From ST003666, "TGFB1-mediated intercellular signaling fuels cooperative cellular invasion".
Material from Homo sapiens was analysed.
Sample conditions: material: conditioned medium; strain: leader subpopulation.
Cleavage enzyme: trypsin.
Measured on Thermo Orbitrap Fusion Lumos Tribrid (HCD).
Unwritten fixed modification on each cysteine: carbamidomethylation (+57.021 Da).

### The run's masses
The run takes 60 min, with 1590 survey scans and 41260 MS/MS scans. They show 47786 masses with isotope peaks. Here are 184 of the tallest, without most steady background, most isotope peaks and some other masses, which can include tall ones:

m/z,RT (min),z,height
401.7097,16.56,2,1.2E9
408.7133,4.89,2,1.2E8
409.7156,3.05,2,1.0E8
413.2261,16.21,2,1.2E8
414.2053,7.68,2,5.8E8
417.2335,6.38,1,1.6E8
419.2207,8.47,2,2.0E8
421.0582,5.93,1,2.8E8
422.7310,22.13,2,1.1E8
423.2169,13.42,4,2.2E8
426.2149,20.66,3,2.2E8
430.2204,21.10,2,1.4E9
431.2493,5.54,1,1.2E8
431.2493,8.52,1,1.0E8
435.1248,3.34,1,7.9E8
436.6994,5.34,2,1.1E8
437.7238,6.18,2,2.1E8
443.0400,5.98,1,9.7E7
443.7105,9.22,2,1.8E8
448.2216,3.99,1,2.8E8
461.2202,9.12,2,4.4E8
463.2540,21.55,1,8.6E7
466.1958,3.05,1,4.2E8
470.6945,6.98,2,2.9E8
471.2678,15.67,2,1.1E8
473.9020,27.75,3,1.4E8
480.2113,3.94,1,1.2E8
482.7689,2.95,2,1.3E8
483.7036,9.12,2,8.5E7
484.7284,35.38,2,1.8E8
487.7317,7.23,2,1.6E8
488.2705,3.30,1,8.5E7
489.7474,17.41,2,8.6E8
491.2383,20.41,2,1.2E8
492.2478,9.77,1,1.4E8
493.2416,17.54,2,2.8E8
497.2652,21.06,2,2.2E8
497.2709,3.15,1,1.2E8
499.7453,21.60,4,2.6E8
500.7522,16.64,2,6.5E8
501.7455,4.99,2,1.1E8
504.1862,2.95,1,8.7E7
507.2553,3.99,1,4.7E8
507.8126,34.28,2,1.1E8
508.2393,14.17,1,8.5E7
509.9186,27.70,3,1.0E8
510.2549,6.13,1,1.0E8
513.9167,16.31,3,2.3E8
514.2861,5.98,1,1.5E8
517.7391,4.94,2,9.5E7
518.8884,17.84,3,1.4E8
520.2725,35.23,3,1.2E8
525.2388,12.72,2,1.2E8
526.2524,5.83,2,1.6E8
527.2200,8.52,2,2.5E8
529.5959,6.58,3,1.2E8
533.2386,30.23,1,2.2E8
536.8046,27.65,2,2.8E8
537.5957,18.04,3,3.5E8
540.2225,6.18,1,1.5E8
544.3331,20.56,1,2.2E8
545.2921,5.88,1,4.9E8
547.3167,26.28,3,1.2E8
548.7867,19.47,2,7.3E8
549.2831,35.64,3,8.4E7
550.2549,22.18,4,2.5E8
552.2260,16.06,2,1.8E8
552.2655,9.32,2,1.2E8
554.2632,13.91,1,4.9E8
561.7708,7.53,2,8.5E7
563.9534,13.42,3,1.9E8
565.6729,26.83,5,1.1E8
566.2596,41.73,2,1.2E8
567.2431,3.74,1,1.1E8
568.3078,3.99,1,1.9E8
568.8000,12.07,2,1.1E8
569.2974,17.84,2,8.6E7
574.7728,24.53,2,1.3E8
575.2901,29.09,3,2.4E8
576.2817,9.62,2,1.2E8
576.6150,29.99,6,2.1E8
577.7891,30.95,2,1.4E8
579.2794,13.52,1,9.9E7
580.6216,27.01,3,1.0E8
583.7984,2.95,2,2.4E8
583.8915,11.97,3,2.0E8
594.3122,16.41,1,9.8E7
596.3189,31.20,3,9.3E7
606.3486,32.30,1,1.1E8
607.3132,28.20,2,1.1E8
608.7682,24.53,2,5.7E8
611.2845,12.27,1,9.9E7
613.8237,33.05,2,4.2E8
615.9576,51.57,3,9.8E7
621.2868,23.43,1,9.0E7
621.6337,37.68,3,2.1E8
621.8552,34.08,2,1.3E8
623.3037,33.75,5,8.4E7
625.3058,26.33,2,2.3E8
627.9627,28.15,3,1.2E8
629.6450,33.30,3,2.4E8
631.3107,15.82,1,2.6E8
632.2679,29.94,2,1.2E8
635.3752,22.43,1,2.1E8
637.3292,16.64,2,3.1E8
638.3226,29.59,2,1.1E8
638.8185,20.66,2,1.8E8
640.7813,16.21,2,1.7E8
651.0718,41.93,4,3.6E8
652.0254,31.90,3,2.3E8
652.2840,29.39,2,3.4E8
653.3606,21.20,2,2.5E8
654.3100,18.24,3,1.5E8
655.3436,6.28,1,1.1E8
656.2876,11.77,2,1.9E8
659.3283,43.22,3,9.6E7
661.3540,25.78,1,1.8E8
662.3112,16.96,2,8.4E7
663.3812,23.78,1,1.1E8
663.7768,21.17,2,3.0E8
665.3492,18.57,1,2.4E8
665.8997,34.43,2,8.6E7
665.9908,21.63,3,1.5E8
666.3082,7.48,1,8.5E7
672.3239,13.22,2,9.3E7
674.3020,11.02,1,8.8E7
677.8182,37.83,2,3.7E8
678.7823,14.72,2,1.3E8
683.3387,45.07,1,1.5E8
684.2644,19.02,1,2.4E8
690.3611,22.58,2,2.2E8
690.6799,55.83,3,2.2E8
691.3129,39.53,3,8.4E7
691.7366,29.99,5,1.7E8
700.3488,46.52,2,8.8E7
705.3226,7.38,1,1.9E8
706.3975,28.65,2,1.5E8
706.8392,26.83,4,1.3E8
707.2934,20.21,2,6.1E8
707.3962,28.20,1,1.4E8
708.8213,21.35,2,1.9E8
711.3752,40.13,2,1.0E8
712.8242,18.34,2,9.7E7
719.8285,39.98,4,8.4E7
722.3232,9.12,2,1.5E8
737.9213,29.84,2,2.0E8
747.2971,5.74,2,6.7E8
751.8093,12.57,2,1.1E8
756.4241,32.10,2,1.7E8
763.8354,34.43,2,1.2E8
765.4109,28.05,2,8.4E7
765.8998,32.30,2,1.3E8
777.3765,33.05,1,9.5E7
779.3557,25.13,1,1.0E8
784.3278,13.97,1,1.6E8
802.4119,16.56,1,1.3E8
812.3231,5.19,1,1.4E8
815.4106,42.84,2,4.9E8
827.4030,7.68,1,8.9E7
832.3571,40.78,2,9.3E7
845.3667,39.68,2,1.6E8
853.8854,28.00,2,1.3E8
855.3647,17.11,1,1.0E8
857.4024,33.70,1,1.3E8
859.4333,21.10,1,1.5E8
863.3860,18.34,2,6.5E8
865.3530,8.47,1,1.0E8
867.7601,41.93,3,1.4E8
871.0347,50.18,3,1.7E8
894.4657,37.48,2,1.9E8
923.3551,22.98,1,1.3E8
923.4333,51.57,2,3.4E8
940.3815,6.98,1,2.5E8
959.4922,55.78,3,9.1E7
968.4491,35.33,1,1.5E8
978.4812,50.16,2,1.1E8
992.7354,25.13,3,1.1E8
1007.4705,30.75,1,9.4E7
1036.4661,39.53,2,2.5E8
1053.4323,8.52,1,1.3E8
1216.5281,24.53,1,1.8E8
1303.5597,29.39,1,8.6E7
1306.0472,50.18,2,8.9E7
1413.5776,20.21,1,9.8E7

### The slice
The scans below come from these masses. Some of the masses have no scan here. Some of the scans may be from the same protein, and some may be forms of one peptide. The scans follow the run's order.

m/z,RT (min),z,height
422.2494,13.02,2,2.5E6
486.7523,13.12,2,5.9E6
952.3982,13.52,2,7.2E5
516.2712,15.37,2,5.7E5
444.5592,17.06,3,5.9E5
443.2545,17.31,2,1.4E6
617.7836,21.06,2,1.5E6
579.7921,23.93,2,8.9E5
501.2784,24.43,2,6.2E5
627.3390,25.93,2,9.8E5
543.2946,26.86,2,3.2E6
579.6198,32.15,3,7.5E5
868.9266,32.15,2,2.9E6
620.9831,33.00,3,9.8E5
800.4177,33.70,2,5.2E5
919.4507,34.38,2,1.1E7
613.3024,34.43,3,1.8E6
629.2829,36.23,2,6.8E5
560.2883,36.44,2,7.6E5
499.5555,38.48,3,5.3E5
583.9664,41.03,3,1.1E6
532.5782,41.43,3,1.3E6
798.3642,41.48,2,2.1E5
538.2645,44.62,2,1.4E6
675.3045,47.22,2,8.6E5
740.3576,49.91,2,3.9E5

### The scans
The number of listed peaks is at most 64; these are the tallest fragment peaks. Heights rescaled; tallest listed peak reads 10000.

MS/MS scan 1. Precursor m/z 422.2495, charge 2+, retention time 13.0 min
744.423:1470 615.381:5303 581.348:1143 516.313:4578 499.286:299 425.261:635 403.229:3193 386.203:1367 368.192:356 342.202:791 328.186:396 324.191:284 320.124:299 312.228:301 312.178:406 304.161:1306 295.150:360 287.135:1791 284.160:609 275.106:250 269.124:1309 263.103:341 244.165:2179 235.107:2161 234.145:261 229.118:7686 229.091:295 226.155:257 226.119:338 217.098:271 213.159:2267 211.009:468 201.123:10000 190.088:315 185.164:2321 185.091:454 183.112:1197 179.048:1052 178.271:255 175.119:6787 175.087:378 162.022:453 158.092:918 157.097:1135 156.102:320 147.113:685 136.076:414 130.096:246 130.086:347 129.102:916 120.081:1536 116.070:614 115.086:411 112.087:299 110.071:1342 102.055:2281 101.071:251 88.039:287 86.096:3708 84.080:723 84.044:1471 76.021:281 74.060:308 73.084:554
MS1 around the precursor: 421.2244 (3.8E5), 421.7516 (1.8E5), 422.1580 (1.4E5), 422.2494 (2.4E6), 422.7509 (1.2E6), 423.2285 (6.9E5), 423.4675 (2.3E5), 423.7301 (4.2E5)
What each peak is:
ion	m/z
immonium E-H2O	84.044
immonium L/I	86.096
immonium E	102.055
immonium R-NH3	112.087
y1-NH3	158.092
y1	175.119
int. VL-CO	185.164
a2	201.123
int. VL	213.159
b2	229.118
y2-NH3	287.135
y2	304.161
int. VLV	312.228
int. EVL-H2O	324.191
b3	328.186
int. EVL	342.202
y3-NH3	386.203
y3	403.229
y4-NH3	499.286
y4	516.313
y5	615.381
y6	744.423
Peptide: VEVLVER
Chance of being right: 0.99

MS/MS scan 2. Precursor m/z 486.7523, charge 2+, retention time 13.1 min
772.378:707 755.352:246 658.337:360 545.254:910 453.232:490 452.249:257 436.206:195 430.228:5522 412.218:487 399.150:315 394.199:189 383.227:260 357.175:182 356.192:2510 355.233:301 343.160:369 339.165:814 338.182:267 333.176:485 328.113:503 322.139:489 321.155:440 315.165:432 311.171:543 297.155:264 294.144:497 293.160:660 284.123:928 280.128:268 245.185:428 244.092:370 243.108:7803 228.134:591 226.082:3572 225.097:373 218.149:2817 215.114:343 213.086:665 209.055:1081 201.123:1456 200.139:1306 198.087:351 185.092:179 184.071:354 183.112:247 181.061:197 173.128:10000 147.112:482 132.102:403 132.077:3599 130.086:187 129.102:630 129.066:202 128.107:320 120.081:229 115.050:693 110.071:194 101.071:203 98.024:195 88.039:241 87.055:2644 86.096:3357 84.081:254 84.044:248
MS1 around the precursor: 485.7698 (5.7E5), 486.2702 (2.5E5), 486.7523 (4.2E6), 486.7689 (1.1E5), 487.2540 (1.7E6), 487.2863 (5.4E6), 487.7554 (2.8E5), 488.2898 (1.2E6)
What each peak is:
ion	m/z
immonium K-NH3	84.081
immonium L/I	86.096
immonium N	87.055
immonium D	88.039
y1-H2O	129.102
y1-NH3	130.086
y1	147.112
a2	173.128
b2-H2O	183.112
int. DP-CO	185.092
y2-H2O	200.139
b2	201.123
int. DP	213.086
y2	218.149
int. LN	228.134
int. PDA	284.123
b3-H2O	297.155
b3	315.165
int. DPD	328.113
y3	333.176
int. NID	343.160
int. DPDA	399.150
y4-H2O	412.218
y4	430.228
y5	545.254
y6	658.337
b7	755.352
y7	772.378
Peptide: SLNIDPDAK
Chance of being right: 0.99

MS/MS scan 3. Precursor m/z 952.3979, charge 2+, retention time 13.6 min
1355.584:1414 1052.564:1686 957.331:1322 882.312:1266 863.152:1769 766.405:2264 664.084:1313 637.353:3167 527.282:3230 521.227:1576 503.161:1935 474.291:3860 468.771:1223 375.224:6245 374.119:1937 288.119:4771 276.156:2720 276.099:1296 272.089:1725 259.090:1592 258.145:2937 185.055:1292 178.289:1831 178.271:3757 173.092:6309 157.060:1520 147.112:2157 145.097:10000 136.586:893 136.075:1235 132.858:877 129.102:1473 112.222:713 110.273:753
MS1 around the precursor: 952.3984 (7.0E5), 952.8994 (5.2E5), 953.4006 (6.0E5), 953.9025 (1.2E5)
What each peak is:
ion	m/z
y1-H2O	129.102
immonium Y	136.075
a2	145.097
y1	147.112
b2	173.092
y2-H2O	258.145
int. EE	259.090
y2	276.156
b3	288.119
int. EDE	374.119
y3	375.224
y4	474.291
int. EDEE	503.161
int. EEYV	521.227
y5	637.353
y6	766.405
y11	1355.584
Peptide: TADSSSSEDEEEYVVEK
Chance of being right: 0.99

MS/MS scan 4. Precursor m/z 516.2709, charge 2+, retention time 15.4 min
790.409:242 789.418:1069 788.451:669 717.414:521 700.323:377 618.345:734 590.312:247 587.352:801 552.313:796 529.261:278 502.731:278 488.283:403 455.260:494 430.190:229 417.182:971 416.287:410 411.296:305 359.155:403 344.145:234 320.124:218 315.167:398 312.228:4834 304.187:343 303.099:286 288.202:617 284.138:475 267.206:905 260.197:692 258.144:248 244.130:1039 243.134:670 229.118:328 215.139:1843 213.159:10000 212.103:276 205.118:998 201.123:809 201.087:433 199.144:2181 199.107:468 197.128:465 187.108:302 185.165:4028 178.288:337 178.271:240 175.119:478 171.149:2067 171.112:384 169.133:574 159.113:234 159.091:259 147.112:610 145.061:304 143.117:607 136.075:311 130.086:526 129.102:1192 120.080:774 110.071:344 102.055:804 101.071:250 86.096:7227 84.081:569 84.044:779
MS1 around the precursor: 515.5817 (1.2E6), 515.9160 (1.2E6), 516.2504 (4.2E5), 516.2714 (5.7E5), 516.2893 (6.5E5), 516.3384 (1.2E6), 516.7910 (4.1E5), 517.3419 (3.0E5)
What each peak is:
ion	m/z
immonium E-H2O	84.044
immonium L/I	86.096
immonium E	102.055
y1	175.119
a2	215.139
b2	243.134
y2	288.202
y4	488.283
y5	587.352
y7	789.418
Peptide: LESDVAELR
Chance of being right: 0.50

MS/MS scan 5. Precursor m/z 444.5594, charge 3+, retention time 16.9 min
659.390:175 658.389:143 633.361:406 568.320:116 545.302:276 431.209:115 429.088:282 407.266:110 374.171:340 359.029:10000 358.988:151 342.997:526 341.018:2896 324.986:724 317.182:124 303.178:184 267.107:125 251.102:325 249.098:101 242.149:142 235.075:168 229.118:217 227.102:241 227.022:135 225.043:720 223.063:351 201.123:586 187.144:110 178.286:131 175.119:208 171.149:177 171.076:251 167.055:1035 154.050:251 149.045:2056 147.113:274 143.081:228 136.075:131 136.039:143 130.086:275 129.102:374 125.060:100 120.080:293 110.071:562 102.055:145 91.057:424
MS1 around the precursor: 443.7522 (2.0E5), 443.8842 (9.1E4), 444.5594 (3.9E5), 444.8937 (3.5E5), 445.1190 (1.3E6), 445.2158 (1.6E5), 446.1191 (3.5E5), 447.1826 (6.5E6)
What each peak is:
ion	m/z
immonium E	102.055
immonium H	110.071
immonium F	120.080
y1-H2O	129.102
y1-NH3	130.086
y1	147.113
b2-CH4SO	171.076
b2	235.075
y5++	317.182
y3	407.266
y5	633.361
Peptide: SM[+15.9949]VVEHPEFLK
Chance of being right: 0.55

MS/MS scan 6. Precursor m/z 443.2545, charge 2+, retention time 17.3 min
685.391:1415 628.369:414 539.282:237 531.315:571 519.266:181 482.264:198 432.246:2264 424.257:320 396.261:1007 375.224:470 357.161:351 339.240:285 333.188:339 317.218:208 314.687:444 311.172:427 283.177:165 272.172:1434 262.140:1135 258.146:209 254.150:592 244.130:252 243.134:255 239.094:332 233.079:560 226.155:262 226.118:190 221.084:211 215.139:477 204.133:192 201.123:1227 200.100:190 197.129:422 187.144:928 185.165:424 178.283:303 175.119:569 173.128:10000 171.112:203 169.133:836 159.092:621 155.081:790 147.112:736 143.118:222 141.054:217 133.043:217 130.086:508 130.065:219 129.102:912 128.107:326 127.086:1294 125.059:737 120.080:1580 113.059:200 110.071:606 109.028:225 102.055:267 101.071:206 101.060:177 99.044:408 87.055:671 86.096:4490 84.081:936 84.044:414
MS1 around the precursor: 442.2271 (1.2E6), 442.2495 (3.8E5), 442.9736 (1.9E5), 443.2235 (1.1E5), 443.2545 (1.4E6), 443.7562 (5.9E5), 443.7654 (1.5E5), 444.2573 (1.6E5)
What each peak is:
ion	m/z
immonium K-NH3	84.081
immonium L/I	86.096
int. GP-CO	127.086
y1-H2O	129.102
y1-NH3	130.086
int. LG-CO	143.118
y1	147.112
int. GP	155.081
int. PV-CO	169.133
int. LG	171.112
a2	173.128
int. PV	197.129
b2	201.123
y2-H2O	244.130
int. GPV	254.150
b3	258.146
y2	262.140
int. GPVG	311.172
y6++	314.687
y3	375.224
y4	432.246
int. PVGLD	482.264
y5	531.315
y6	628.369
y7	685.391
Peptide: SLGPVGLDK
Chance of being right: 0.99

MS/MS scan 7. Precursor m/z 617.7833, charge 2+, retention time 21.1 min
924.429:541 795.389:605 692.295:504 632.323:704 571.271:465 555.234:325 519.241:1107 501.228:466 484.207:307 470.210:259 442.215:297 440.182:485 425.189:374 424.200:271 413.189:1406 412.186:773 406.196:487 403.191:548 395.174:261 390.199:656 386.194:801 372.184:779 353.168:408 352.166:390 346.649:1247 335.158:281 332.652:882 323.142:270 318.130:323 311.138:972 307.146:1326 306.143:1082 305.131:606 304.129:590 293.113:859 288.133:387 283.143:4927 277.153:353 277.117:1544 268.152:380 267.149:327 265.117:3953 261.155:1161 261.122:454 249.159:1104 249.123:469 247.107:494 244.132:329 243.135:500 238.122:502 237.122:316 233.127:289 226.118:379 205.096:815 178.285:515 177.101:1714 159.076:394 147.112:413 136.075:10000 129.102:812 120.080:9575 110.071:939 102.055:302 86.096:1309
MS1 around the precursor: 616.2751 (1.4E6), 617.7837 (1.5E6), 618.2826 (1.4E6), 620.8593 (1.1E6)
What each peak is:
ion	m/z
immonium L/I	86.096
immonium E	102.055
immonium F	120.080
y1-H2O	129.102
immonium Y	136.075
y1	147.112
int. IE	243.135
y2-NH3	244.132
int. FE-CO	249.123
int. YI-CO	249.159
y2	261.155
int. EY-CO	265.117
int. FE	277.117
int. YI	277.153
a2	283.143
int. EY	293.113
b2	311.138
y3-H2O	372.184
y3	390.199
int. EYI	406.196
a3	412.186
b3	440.182
y4-H2O	501.228
y4	519.241
y5	632.323
y6	795.389
y7	924.429
Peptide: YFEYIEENK
Chance of being right: 0.99

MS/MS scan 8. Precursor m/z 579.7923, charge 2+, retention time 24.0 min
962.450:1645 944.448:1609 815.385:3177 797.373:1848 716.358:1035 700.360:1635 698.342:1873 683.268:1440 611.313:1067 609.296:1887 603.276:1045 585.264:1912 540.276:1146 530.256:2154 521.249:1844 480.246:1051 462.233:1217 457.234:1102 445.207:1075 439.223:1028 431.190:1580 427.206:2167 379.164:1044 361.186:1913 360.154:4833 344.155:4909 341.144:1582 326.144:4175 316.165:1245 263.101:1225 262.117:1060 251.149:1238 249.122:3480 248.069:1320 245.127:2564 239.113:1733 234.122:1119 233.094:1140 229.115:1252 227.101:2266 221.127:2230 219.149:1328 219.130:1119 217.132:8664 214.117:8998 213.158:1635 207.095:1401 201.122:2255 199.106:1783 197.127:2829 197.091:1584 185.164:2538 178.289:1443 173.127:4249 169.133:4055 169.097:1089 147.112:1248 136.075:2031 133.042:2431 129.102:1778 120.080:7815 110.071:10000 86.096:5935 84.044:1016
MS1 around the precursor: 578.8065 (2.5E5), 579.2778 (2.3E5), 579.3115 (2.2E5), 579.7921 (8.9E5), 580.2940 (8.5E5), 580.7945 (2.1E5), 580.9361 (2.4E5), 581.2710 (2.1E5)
What each peak is:
ion	m/z
immonium L/I	86.096
immonium H	110.071
immonium F	120.080
a2	169.133
b2	197.127
y2	207.095
y3-H2O	326.144
y3	344.155
int. PFD	360.154
int. PFDA	431.190
y4-H2O	439.223
y4	457.234
y10-H2O++	521.249
b5	530.256
y5-H2O	540.276
int. PFDAAT	603.276
y6-H2O	611.313
y7	700.360
y8-H2O	797.373
y8	815.385
y9-H2O	944.448
y9	962.450
Peptide: VPFDAATLHTS
Chance of being right: 0.99

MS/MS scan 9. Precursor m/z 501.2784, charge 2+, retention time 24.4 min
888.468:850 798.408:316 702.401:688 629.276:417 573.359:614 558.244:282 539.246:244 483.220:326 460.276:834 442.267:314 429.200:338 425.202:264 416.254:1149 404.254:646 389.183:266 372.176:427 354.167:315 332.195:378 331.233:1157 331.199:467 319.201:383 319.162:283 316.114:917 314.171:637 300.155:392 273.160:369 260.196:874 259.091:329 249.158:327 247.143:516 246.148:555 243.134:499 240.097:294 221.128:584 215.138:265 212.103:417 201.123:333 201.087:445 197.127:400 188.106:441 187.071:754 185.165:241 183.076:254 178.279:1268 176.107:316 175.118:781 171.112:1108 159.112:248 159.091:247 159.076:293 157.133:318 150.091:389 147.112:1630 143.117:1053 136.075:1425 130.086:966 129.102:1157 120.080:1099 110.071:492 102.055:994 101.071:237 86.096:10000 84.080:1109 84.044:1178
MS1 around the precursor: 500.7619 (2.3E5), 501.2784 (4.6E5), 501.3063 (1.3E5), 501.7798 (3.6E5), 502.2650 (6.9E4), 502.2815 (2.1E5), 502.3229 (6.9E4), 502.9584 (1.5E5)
What each peak is:
ion	m/z
immonium E-H2O	84.044
immonium K-NH3	84.080
immonium L/I	86.096
immonium E	102.055
y1-H2O	129.102
y1-NH3	130.086
y1	147.112
a2	159.076
b2	187.071
y2	260.196
b3	300.155
int. ELA	314.171
int. ELE-H2O	354.167
int. ELE	372.176
b4	429.200
y4-H2O	442.267
y4	460.276
y5	573.359
y6	702.401
Peptide: GELELAELK
Chance of being right: 0.98

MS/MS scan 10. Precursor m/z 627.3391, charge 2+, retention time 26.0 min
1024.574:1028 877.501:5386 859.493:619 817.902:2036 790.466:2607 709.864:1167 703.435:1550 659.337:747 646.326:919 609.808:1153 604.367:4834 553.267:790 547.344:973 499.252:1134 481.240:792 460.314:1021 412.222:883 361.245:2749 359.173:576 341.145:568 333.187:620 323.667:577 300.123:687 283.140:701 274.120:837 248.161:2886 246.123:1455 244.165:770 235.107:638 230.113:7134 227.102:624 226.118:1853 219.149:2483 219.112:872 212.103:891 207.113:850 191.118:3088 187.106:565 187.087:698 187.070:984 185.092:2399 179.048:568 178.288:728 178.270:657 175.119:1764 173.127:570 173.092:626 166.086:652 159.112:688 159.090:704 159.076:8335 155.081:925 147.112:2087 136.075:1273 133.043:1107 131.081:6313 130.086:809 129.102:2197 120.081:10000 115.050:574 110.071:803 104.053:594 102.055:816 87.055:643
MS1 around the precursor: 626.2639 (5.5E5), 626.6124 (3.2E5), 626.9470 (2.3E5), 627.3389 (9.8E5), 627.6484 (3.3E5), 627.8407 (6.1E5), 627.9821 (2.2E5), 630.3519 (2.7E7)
What each peak is:
ion	m/z
immonium F	120.081
y1-H2O	129.102
y1-NH3	130.086
a2	131.081
y1	147.112
b2	159.076
int. SV-CO	159.112
int. SV	187.106
int. AF-CO	191.118
int. FS-CO	207.113
b3-H2O	212.103
int. AF	219.112
b3	230.113
int. FS	235.107
y2	248.161
b4-H2O	359.173
y3	361.245
y4	460.314
y5	547.344
y6	604.367
y7	703.435
y8	790.466
y9-H2O	859.493
y9	877.501
y10	1024.574
Peptide: SAAFSSVGSVITK
Chance of being right: 0.99

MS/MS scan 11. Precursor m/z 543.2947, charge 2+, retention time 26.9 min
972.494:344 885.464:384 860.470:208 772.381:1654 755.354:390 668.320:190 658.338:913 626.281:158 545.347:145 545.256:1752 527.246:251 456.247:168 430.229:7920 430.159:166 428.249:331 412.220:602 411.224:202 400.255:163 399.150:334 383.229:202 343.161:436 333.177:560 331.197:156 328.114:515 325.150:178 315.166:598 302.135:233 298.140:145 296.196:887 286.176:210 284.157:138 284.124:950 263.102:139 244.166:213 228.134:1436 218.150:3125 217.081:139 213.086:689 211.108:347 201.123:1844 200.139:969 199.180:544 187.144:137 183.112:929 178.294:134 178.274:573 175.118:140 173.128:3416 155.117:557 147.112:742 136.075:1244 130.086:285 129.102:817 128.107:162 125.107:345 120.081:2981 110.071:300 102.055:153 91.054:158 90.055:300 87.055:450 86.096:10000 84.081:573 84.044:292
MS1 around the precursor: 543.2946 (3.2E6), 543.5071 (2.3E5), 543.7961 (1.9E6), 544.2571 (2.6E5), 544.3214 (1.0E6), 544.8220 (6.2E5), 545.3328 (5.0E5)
Compared with scan 2, this peptide measures about 113.08 Da heavier. The peaks in common include that scan's y1, y2, y3, y4, y5, y6 and y7. Shifted by that mass: that scan's b3 to 428.249 (b4 here).
What each peak is:
ion	m/z
immonium K-NH3	84.081
immonium L/I	86.096
immonium N	87.055
y1-H2O	129.102
y1-NH3	130.086
y1	147.112
a2	173.128
b2-H2O	183.112
y2-H2O	200.139
b2	201.123
int. DP	213.086
y2	218.150
int. LN	228.134
int. PDA	284.124
b3-H2O	296.196
y3-H2O	315.166
int. DPD	328.114
y3	333.177
int. NID	343.161
int. DPDA	399.150
a4	400.255
b4-NH3	411.224
y4-H2O	412.220
b4	428.249
y4	430.229
int. LNID	456.247
y5-H2O	527.246
y5	545.256
y6	658.338
y7-NH3	755.354
y7	772.381
y8	885.464
y9	972.494
Peptide: LSLNIDPDAK
Chance of being right: 0.99

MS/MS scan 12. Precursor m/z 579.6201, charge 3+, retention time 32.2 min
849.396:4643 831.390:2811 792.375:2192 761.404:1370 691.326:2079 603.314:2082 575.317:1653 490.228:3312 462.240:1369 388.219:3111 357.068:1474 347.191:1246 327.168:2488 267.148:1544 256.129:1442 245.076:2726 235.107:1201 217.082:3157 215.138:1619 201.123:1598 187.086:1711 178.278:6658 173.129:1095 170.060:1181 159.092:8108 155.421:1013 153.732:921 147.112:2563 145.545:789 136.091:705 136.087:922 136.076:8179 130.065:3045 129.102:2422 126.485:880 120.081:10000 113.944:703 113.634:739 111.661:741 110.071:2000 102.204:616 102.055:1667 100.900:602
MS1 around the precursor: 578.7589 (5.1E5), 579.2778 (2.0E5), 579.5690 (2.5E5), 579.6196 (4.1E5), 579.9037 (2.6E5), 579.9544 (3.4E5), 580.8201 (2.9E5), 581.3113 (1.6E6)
What each peak is:
ion	m/z
immonium E	102.055
y1-H2O	129.102
immonium Y	136.076
y1	147.112
immonium W	159.092
int. SE	217.082
int. AY	235.107
b3	256.129
b4	327.168
y3	347.191
b5	490.228
a6	575.317
b6	603.314
y7	691.326
y8	792.375
y9-H2O	831.390
y9	849.396
Peptide: PSAAYLWVGTGASEAEK
Chance of being right: 0.99

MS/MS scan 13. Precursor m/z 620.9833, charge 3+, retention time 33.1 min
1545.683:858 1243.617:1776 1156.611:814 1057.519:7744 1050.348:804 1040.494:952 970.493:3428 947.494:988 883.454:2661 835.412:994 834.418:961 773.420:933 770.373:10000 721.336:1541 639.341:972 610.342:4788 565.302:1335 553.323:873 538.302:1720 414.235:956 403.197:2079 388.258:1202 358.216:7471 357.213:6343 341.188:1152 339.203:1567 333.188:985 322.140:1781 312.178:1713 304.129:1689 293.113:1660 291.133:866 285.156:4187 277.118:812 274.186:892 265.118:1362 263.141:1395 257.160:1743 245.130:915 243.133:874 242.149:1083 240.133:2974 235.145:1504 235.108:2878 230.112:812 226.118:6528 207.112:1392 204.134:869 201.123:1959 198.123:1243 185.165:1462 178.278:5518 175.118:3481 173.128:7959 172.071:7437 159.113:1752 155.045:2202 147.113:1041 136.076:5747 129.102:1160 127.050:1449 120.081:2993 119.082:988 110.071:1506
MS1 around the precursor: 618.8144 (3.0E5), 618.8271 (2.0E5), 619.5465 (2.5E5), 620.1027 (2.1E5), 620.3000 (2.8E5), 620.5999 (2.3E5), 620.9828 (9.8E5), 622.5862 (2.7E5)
What each peak is:
ion	m/z
immonium H	110.071
immonium Y	136.076
b2-NH3	155.045
b2	172.071
int. SI-CO	173.128
y1	175.118
int. SI	201.123
int. YA-CO	207.112
int. YA	235.108
int. VY-CO	235.145
int. AAV	242.149
a3	257.160
int. VY	263.141
b3	285.156
int. YAS-H2O	304.129
y2	312.178
int. YAS	322.140
y5	553.323
y6	610.342
y7	770.373
b17-NH3++	835.412
y8	883.454
y9	970.493
y10-NH3	1040.494
y10	1057.519
y12	1243.617
Peptide: GNIVYASVSSICGAAVHR
Chance of being right: 0.99

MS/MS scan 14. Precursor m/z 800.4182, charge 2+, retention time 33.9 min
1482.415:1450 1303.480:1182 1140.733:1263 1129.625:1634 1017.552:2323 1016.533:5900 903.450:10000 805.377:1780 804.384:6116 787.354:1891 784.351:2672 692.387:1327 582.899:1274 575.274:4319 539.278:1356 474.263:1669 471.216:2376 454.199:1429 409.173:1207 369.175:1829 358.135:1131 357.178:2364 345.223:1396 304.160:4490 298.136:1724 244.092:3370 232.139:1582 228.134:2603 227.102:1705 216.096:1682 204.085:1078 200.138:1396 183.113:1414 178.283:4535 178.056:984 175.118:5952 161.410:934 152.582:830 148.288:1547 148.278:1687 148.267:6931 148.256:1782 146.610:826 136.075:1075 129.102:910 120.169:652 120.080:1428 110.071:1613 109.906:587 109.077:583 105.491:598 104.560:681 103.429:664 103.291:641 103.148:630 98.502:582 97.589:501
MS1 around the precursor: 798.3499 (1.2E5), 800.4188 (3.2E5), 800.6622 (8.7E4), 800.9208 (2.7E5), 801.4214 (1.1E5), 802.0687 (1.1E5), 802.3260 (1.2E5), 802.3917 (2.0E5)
What each peak is:
ion	m/z
y1	175.118
a2	200.138
b2	228.134
y2	232.139
y3	345.223
b3	357.178
int. NEN	358.135
b4-NH3	454.199
b4	471.216
y4	474.263
y7-NH3	787.354
y7	804.384
y8	903.450
y9	1016.533
y10	1129.625
Peptide: INENLIVNTDELGR
Chance of being right: 0.99

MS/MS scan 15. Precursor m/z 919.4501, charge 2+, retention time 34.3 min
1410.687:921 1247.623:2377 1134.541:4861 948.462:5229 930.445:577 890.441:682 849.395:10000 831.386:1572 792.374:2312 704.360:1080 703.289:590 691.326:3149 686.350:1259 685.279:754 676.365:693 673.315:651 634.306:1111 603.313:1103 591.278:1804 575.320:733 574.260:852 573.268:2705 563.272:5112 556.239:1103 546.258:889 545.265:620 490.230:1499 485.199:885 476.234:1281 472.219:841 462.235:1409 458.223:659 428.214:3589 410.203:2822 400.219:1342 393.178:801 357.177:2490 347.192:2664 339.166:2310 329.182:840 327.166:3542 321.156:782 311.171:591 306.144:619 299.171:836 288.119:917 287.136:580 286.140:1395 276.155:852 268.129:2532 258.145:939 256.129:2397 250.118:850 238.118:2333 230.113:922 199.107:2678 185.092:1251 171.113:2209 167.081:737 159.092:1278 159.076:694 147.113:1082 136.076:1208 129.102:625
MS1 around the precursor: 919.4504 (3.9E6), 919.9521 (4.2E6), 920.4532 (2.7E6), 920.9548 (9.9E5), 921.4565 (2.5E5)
Relative to scan 12, the neutral mass is about 101.05 Da heavier. Recurring here: that scan's y1, y3, y7, y8 and y9. Moved by the same mass: that scan's b3 to 357.177 (b4 here), b4 to 428.214 (b5 here), b5 to 591.278 (b6 here), b6 to 704.360 (b7 here).
What each peak is:
ion	m/z
y1-H2O	129.102
immonium Y	136.076
y1	147.113
int. SA	159.076
immonium W	159.092
int. PS-H2O	167.081
a2	171.113
int. PS	185.092
b2	199.107
int. SAA	230.113
int. PSA-H2O	238.118
int. PSA	256.129
a3	258.145
b3-H2O	268.129
y2	276.155
b3	286.140
int. GTGA	287.136
int. ASE	288.119
int. AAY	306.144
int. PSAA	327.166
y3-H2O	329.182
b4-H2O	339.166
y3	347.192
b4	357.177
int. SAAY	393.178
a5	400.219
b5-H2O	410.203
b5	428.214
y4-H2O	458.223
y4	476.234
int. PSAAY	490.230
y5	563.272
b6-H2O	573.268
b6	591.278
int. PSAAYL	603.313
y6	634.306
y7-H2O	673.315
a7	676.365
b7-H2O	686.350
y7	691.326
b7	704.360
y8	792.374
y9-H2O	831.386
y9	849.395
b8	890.441
y10-H2O	930.445
y10	948.462
y11	1134.541
y12	1247.623
y13	1410.687
Peptide: TPSAAYLWVGTGASEAEK
Chance of being right: 0.99

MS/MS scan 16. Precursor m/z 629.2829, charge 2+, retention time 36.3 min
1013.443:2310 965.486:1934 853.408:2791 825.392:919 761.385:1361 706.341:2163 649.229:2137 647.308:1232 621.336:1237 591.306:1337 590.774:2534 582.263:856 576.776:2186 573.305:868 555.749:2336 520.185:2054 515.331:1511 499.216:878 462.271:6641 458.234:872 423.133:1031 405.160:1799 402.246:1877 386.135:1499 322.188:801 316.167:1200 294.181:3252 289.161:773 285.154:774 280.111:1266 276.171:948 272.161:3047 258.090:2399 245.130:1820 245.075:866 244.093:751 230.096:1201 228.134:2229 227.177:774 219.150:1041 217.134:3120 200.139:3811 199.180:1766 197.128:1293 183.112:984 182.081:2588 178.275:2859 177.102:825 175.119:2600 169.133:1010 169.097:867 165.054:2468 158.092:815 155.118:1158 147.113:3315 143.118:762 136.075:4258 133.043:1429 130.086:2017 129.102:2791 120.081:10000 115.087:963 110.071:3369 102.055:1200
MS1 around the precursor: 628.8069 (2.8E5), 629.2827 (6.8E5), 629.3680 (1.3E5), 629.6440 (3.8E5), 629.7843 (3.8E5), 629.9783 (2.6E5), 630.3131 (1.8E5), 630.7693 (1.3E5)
What each peak is:
ion	m/z
immonium E	102.055
immonium F	120.081
y1-H2O	129.102
y1-NH3	130.086
immonium C(cam)	133.043
y1	147.113
a2	217.134
b2	245.130
y2-H2O	276.171
y2	294.181
int. PAF	316.167
b3	405.160
int. CFD	423.133
y4	462.271
int. PCFD	520.185
y9++	555.749
y5-H2O	573.305
int. PCFDE	649.229
y6	706.341
y7	853.408
y8	1013.443
Peptide: FPCFDEPAFK
Chance of being right: 0.99

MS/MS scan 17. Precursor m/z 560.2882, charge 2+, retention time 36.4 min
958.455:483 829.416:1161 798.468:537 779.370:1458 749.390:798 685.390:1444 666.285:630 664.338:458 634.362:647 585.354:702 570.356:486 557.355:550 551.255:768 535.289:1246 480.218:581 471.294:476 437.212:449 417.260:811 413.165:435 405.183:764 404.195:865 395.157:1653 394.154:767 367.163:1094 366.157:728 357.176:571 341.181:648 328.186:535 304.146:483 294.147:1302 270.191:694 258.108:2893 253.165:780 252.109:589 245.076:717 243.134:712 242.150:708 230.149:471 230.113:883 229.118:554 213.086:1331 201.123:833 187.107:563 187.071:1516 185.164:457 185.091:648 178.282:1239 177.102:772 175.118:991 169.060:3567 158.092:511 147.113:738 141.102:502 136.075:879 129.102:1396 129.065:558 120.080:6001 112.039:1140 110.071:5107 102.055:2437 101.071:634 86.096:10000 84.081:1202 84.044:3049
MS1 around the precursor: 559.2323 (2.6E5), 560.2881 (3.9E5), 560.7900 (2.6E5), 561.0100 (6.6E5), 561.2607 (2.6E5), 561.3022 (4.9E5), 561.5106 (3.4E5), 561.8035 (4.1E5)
What each peak is:
ion	m/z
immonium Q-NH3	84.044
immonium K-NH3	84.081
immonium L/I	86.096
immonium Q	101.071
a1	102.055
y1-H2O	129.102
y1	147.113
b2-H2O	169.060
b2	187.071
a3	230.113
y2-CH4SO	230.149
int. GAL	242.150
b3	258.108
y2	294.147
int. LDV	328.186
int. GALD	357.176
y3-H2O	404.195
y3-NH3	405.183
y4-CH4SO	471.294
y4	535.289
y5-CH4SO	570.356
y5	634.362
y6-CH4SO	685.390
y6	749.390
y7-CH4SO	798.468
Peptide: [+42.0106]-SGALDVLQM[+15.9949]K
Chance of being right: 0.99

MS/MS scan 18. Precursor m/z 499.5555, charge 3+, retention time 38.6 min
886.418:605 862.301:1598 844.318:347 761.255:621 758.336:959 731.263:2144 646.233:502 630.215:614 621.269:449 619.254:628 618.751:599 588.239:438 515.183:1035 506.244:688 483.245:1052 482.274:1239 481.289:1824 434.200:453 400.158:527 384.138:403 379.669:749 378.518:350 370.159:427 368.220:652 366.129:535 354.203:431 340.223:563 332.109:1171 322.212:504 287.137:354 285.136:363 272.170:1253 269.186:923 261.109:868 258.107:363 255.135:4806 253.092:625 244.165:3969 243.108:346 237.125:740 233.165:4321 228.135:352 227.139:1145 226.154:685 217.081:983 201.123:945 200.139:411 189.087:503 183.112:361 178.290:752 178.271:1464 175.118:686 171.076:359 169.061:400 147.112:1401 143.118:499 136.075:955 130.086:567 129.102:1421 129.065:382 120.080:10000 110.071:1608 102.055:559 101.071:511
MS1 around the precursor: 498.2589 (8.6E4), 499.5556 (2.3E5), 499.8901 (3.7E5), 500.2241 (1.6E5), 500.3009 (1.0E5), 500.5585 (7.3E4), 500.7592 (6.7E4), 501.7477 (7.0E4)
What each peak is:
ion	m/z
immonium H	110.071
immonium F	120.080
y1-H2O	129.102
y1-NH3	130.086
y1	147.112
y2-H2O	226.154
y2-NH3	227.139
a2	233.165
y2	244.165
int. TDD	332.109
y6++	379.669
int. DFH	400.158
y4	506.244
y10++	618.751
y10++ M+1	619.254
y5	621.269
y6	758.336
Peptide: FITDDFHDMMPK
Chance of being right: 0.99

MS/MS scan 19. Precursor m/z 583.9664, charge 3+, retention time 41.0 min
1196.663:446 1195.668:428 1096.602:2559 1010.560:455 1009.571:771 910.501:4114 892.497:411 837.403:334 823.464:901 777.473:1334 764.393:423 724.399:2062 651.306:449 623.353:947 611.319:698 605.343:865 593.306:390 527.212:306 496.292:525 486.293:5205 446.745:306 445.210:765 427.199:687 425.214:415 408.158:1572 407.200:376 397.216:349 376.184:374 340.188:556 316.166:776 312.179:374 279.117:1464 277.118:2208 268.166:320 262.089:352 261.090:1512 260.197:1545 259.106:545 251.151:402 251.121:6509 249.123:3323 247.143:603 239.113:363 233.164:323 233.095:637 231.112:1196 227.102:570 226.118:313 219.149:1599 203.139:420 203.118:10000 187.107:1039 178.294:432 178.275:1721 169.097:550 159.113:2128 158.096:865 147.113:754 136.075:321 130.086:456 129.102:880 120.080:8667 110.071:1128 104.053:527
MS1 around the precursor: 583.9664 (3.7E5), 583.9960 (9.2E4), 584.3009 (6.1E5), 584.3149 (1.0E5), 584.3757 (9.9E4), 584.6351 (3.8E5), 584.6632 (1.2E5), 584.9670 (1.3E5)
What each peak is:
ion	m/z
immonium M	104.053
immonium H	110.071
immonium F	120.080
y1-H2O	129.102
y1-NH3	130.086
y1	147.113
int. VS-CO	159.113
int. VS-H2O	169.097
int. VS	187.107
int. FV-CO	219.149
int. PE	227.102
int. ME-CO	233.095
int. TH	239.113
int. FV	247.143
int. EF-CO	249.123
a2	251.121
int. EF-H2O	259.106
y2	260.197
int. ME	261.090
int. EF	277.118
b2	279.117
y5++	312.179
int. PEL	340.188
int. EFV	376.184
b3	408.158
int. SVTH	425.214
y8-H2O++	446.745
y4	486.293
y5-H2O	605.343
y5	623.353
y6	724.399
y7	823.464
y8-H2O	892.497
y8	910.501
y9	1009.571
y10	1096.602
y11	1195.668
y11 M+1	1196.663
Peptide: FMEFVSVSVTHPELK
Chance of being right: 0.99

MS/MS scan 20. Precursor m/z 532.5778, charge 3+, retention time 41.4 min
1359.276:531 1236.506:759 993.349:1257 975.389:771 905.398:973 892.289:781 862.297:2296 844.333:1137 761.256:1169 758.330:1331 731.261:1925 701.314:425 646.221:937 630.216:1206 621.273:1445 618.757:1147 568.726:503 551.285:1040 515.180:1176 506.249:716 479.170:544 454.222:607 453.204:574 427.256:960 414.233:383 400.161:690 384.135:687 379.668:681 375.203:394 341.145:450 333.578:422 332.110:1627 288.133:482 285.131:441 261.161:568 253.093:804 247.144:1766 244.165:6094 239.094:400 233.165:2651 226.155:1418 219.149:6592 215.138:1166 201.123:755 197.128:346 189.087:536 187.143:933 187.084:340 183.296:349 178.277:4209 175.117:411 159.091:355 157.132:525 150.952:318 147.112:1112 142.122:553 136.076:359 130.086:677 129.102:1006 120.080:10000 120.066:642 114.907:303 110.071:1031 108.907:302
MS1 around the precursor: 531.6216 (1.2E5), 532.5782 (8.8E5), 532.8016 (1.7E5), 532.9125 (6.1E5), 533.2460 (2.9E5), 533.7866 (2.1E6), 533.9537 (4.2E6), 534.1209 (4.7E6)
Relative to scan 18, the neutral mass is about 99.07 Da heavier. Recurring here: scan 18's y1, y2, y4, y5, y6, y6++ and y10++.
What each peak is:
ion	m/z
immonium H	110.071
immonium F	120.080
y1-H2O	129.102
y1-NH3	130.086
y1	147.112
int. IT-CO	187.143
int. IT-H2O	197.128
int. IT	215.138
a2	219.149
y2-H2O	226.155
int. FI-CO	233.165
y2	244.165
b2	247.144
int. HD	253.093
int. FI	261.161
int. TDD	332.110
y3	375.203
y6++	379.668
int. HDM	384.135
int. DFH	400.161
y7++	453.204
y4	506.249
y10++	618.757
y5	621.273
y6	758.330
y7	905.398
y10	1236.506
Peptide: VFITDDFHDMMPK
Chance of being right: 0.99

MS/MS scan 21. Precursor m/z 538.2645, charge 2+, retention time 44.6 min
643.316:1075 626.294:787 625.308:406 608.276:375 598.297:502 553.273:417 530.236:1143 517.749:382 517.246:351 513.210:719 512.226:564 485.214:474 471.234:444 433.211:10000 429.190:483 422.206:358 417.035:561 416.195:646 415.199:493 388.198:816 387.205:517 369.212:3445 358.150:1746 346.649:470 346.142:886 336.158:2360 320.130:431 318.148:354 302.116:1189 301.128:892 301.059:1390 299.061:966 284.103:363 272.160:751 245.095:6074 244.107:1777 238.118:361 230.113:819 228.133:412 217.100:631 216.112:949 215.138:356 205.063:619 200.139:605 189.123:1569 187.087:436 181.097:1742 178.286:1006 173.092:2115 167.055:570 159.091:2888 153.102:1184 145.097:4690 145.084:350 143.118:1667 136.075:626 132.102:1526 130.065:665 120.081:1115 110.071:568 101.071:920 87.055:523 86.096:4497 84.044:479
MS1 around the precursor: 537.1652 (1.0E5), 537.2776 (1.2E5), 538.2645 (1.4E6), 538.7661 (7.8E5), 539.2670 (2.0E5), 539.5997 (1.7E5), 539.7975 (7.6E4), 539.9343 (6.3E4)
What each peak is: none made
Peptide: not identified

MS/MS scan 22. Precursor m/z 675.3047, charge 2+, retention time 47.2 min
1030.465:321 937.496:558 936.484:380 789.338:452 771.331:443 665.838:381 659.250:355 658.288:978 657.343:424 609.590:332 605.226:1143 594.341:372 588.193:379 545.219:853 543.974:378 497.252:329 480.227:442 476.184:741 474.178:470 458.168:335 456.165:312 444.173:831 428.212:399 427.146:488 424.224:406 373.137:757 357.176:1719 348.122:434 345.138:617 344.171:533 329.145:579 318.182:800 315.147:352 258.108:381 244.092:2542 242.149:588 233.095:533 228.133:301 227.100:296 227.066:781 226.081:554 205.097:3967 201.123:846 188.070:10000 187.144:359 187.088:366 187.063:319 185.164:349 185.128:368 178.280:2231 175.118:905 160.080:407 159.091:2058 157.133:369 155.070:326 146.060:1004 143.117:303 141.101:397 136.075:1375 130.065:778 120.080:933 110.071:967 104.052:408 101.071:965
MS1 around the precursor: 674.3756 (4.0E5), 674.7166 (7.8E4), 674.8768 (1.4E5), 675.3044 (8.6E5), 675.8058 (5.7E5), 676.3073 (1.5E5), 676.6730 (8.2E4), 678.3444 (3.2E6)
What each peak is:
ion	m/z
immonium Q	101.071
immonium M	104.052
immonium W	159.091
y1-H2O	187.088
y1	205.097
b2	233.095
y2	318.182
int. QEA	329.145
int. TDQ	345.138
b3	348.122
int. IQD	357.176
int. DQE	373.137
int. AIQD	428.212
int. DQEA	444.173
b4-H2O	458.168
b4	476.184
b5-NH3	588.193
b5	605.226
b7-H2O	771.331
b7	789.338
Peptide: MTDQEAIQDLW
Chance of being right: 0.99

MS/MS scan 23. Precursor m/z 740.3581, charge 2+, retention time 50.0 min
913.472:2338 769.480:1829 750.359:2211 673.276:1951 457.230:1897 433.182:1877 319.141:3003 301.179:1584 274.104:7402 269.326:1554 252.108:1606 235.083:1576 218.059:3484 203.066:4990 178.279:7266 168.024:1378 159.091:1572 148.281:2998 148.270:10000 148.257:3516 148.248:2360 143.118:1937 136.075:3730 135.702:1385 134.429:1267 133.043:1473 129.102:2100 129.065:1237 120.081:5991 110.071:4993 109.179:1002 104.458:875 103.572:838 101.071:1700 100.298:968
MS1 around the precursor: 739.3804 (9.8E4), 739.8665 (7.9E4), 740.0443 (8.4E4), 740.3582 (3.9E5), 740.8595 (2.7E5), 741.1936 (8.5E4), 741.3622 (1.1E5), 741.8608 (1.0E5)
What each peak is:
ion	m/z
immonium H	110.071
immonium F	120.081
immonium Y	136.075
b2	203.066
b3	274.104
y2	319.141
y3	433.182
y6	750.359
Peptide: SDALETLGFLNHY
Chance of being right: 0.75

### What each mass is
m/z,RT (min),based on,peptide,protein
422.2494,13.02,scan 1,VEVLVER,LOXL2
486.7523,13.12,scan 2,SLNIDPDAK,HSP90B1
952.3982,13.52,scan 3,TADSSSSEDEEEYVVEK,CBX5
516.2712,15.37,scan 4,LESDVAELR (only a guess),"LMNB2, if the peptide is right"
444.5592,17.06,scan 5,SM[+15.9949]VVEHPEFLK (uncertain),"GSN, if the peptide is right"
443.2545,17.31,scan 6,SLGPVGLDK,TCP1
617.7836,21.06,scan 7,YFEYIEENK,HNRNPU
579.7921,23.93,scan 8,VPFDAATLHTS,GSN
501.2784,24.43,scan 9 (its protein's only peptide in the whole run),GELELAELK,EXO5 (rests on one peptide)
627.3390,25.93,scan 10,SAAFSSVGSVITK,TPD52
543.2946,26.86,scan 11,LSLNIDPDAK,HSP90B1
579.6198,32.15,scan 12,PSAAYLWVGTGASEAEK,GSN
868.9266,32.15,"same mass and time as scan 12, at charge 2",PSAAYLWVGTGASEAEK,GSN
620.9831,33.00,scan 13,GNIVYASVSSICGAAVHR,COCH
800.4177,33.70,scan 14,INENLIVNTDELGR,TCP1
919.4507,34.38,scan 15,TPSAAYLWVGTGASEAEK,GSN
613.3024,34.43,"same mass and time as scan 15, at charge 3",TPSAAYLWVGTGASEAEK,GSN
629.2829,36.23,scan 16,FPCFDEPAFK,ERAP1 (or a close relative)
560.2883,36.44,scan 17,[+42.0106]-SGALDVLQM[+15.9949]K,RPSA (or a close relative)
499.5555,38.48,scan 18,FITDDFHDMMPK,HSP90B1
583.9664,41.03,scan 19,FMEFVSVSVTHPELK,ERAP1
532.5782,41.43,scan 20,VFITDDFHDMMPK,HSP90B1
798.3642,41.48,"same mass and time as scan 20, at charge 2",VFITDDFHDMMPK,HSP90B1
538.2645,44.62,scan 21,unknown,-
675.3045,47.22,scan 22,MTDQEAIQDLW,NPM1
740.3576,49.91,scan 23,SDALETLGFLNHY (uncertain),"HNRNPL, if the peptide is right"

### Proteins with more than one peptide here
- Scans 2, 11, 18 and 20: 4 peptides of Endoplasmin (HSP90B1, P14625). These scans cover residues 416-428 and 745-754 of its 803 residues.
- Scans 6 and 14: 2 peptides of T-complex protein 1 subunit alpha (TCP1, P17987). These scans cover residues 35-43 and 132-145 of its 556 residues.
- Scans 8, 12 and 15: 3 peptides of Gelsolin (GSN, P06396). These scans cover residues 420-430 and 598-615 of its 782 residues. Scan 5 may belong here too.
- Scans 16 and 19: 2 peptides of Endoplasmic reticulum aminopeptidase 1 (ERAP1, Q9NZ08). These scans cover residues 191-200 and 381-395 of its 941 residues. 1 of the peptides could also come from a close relative.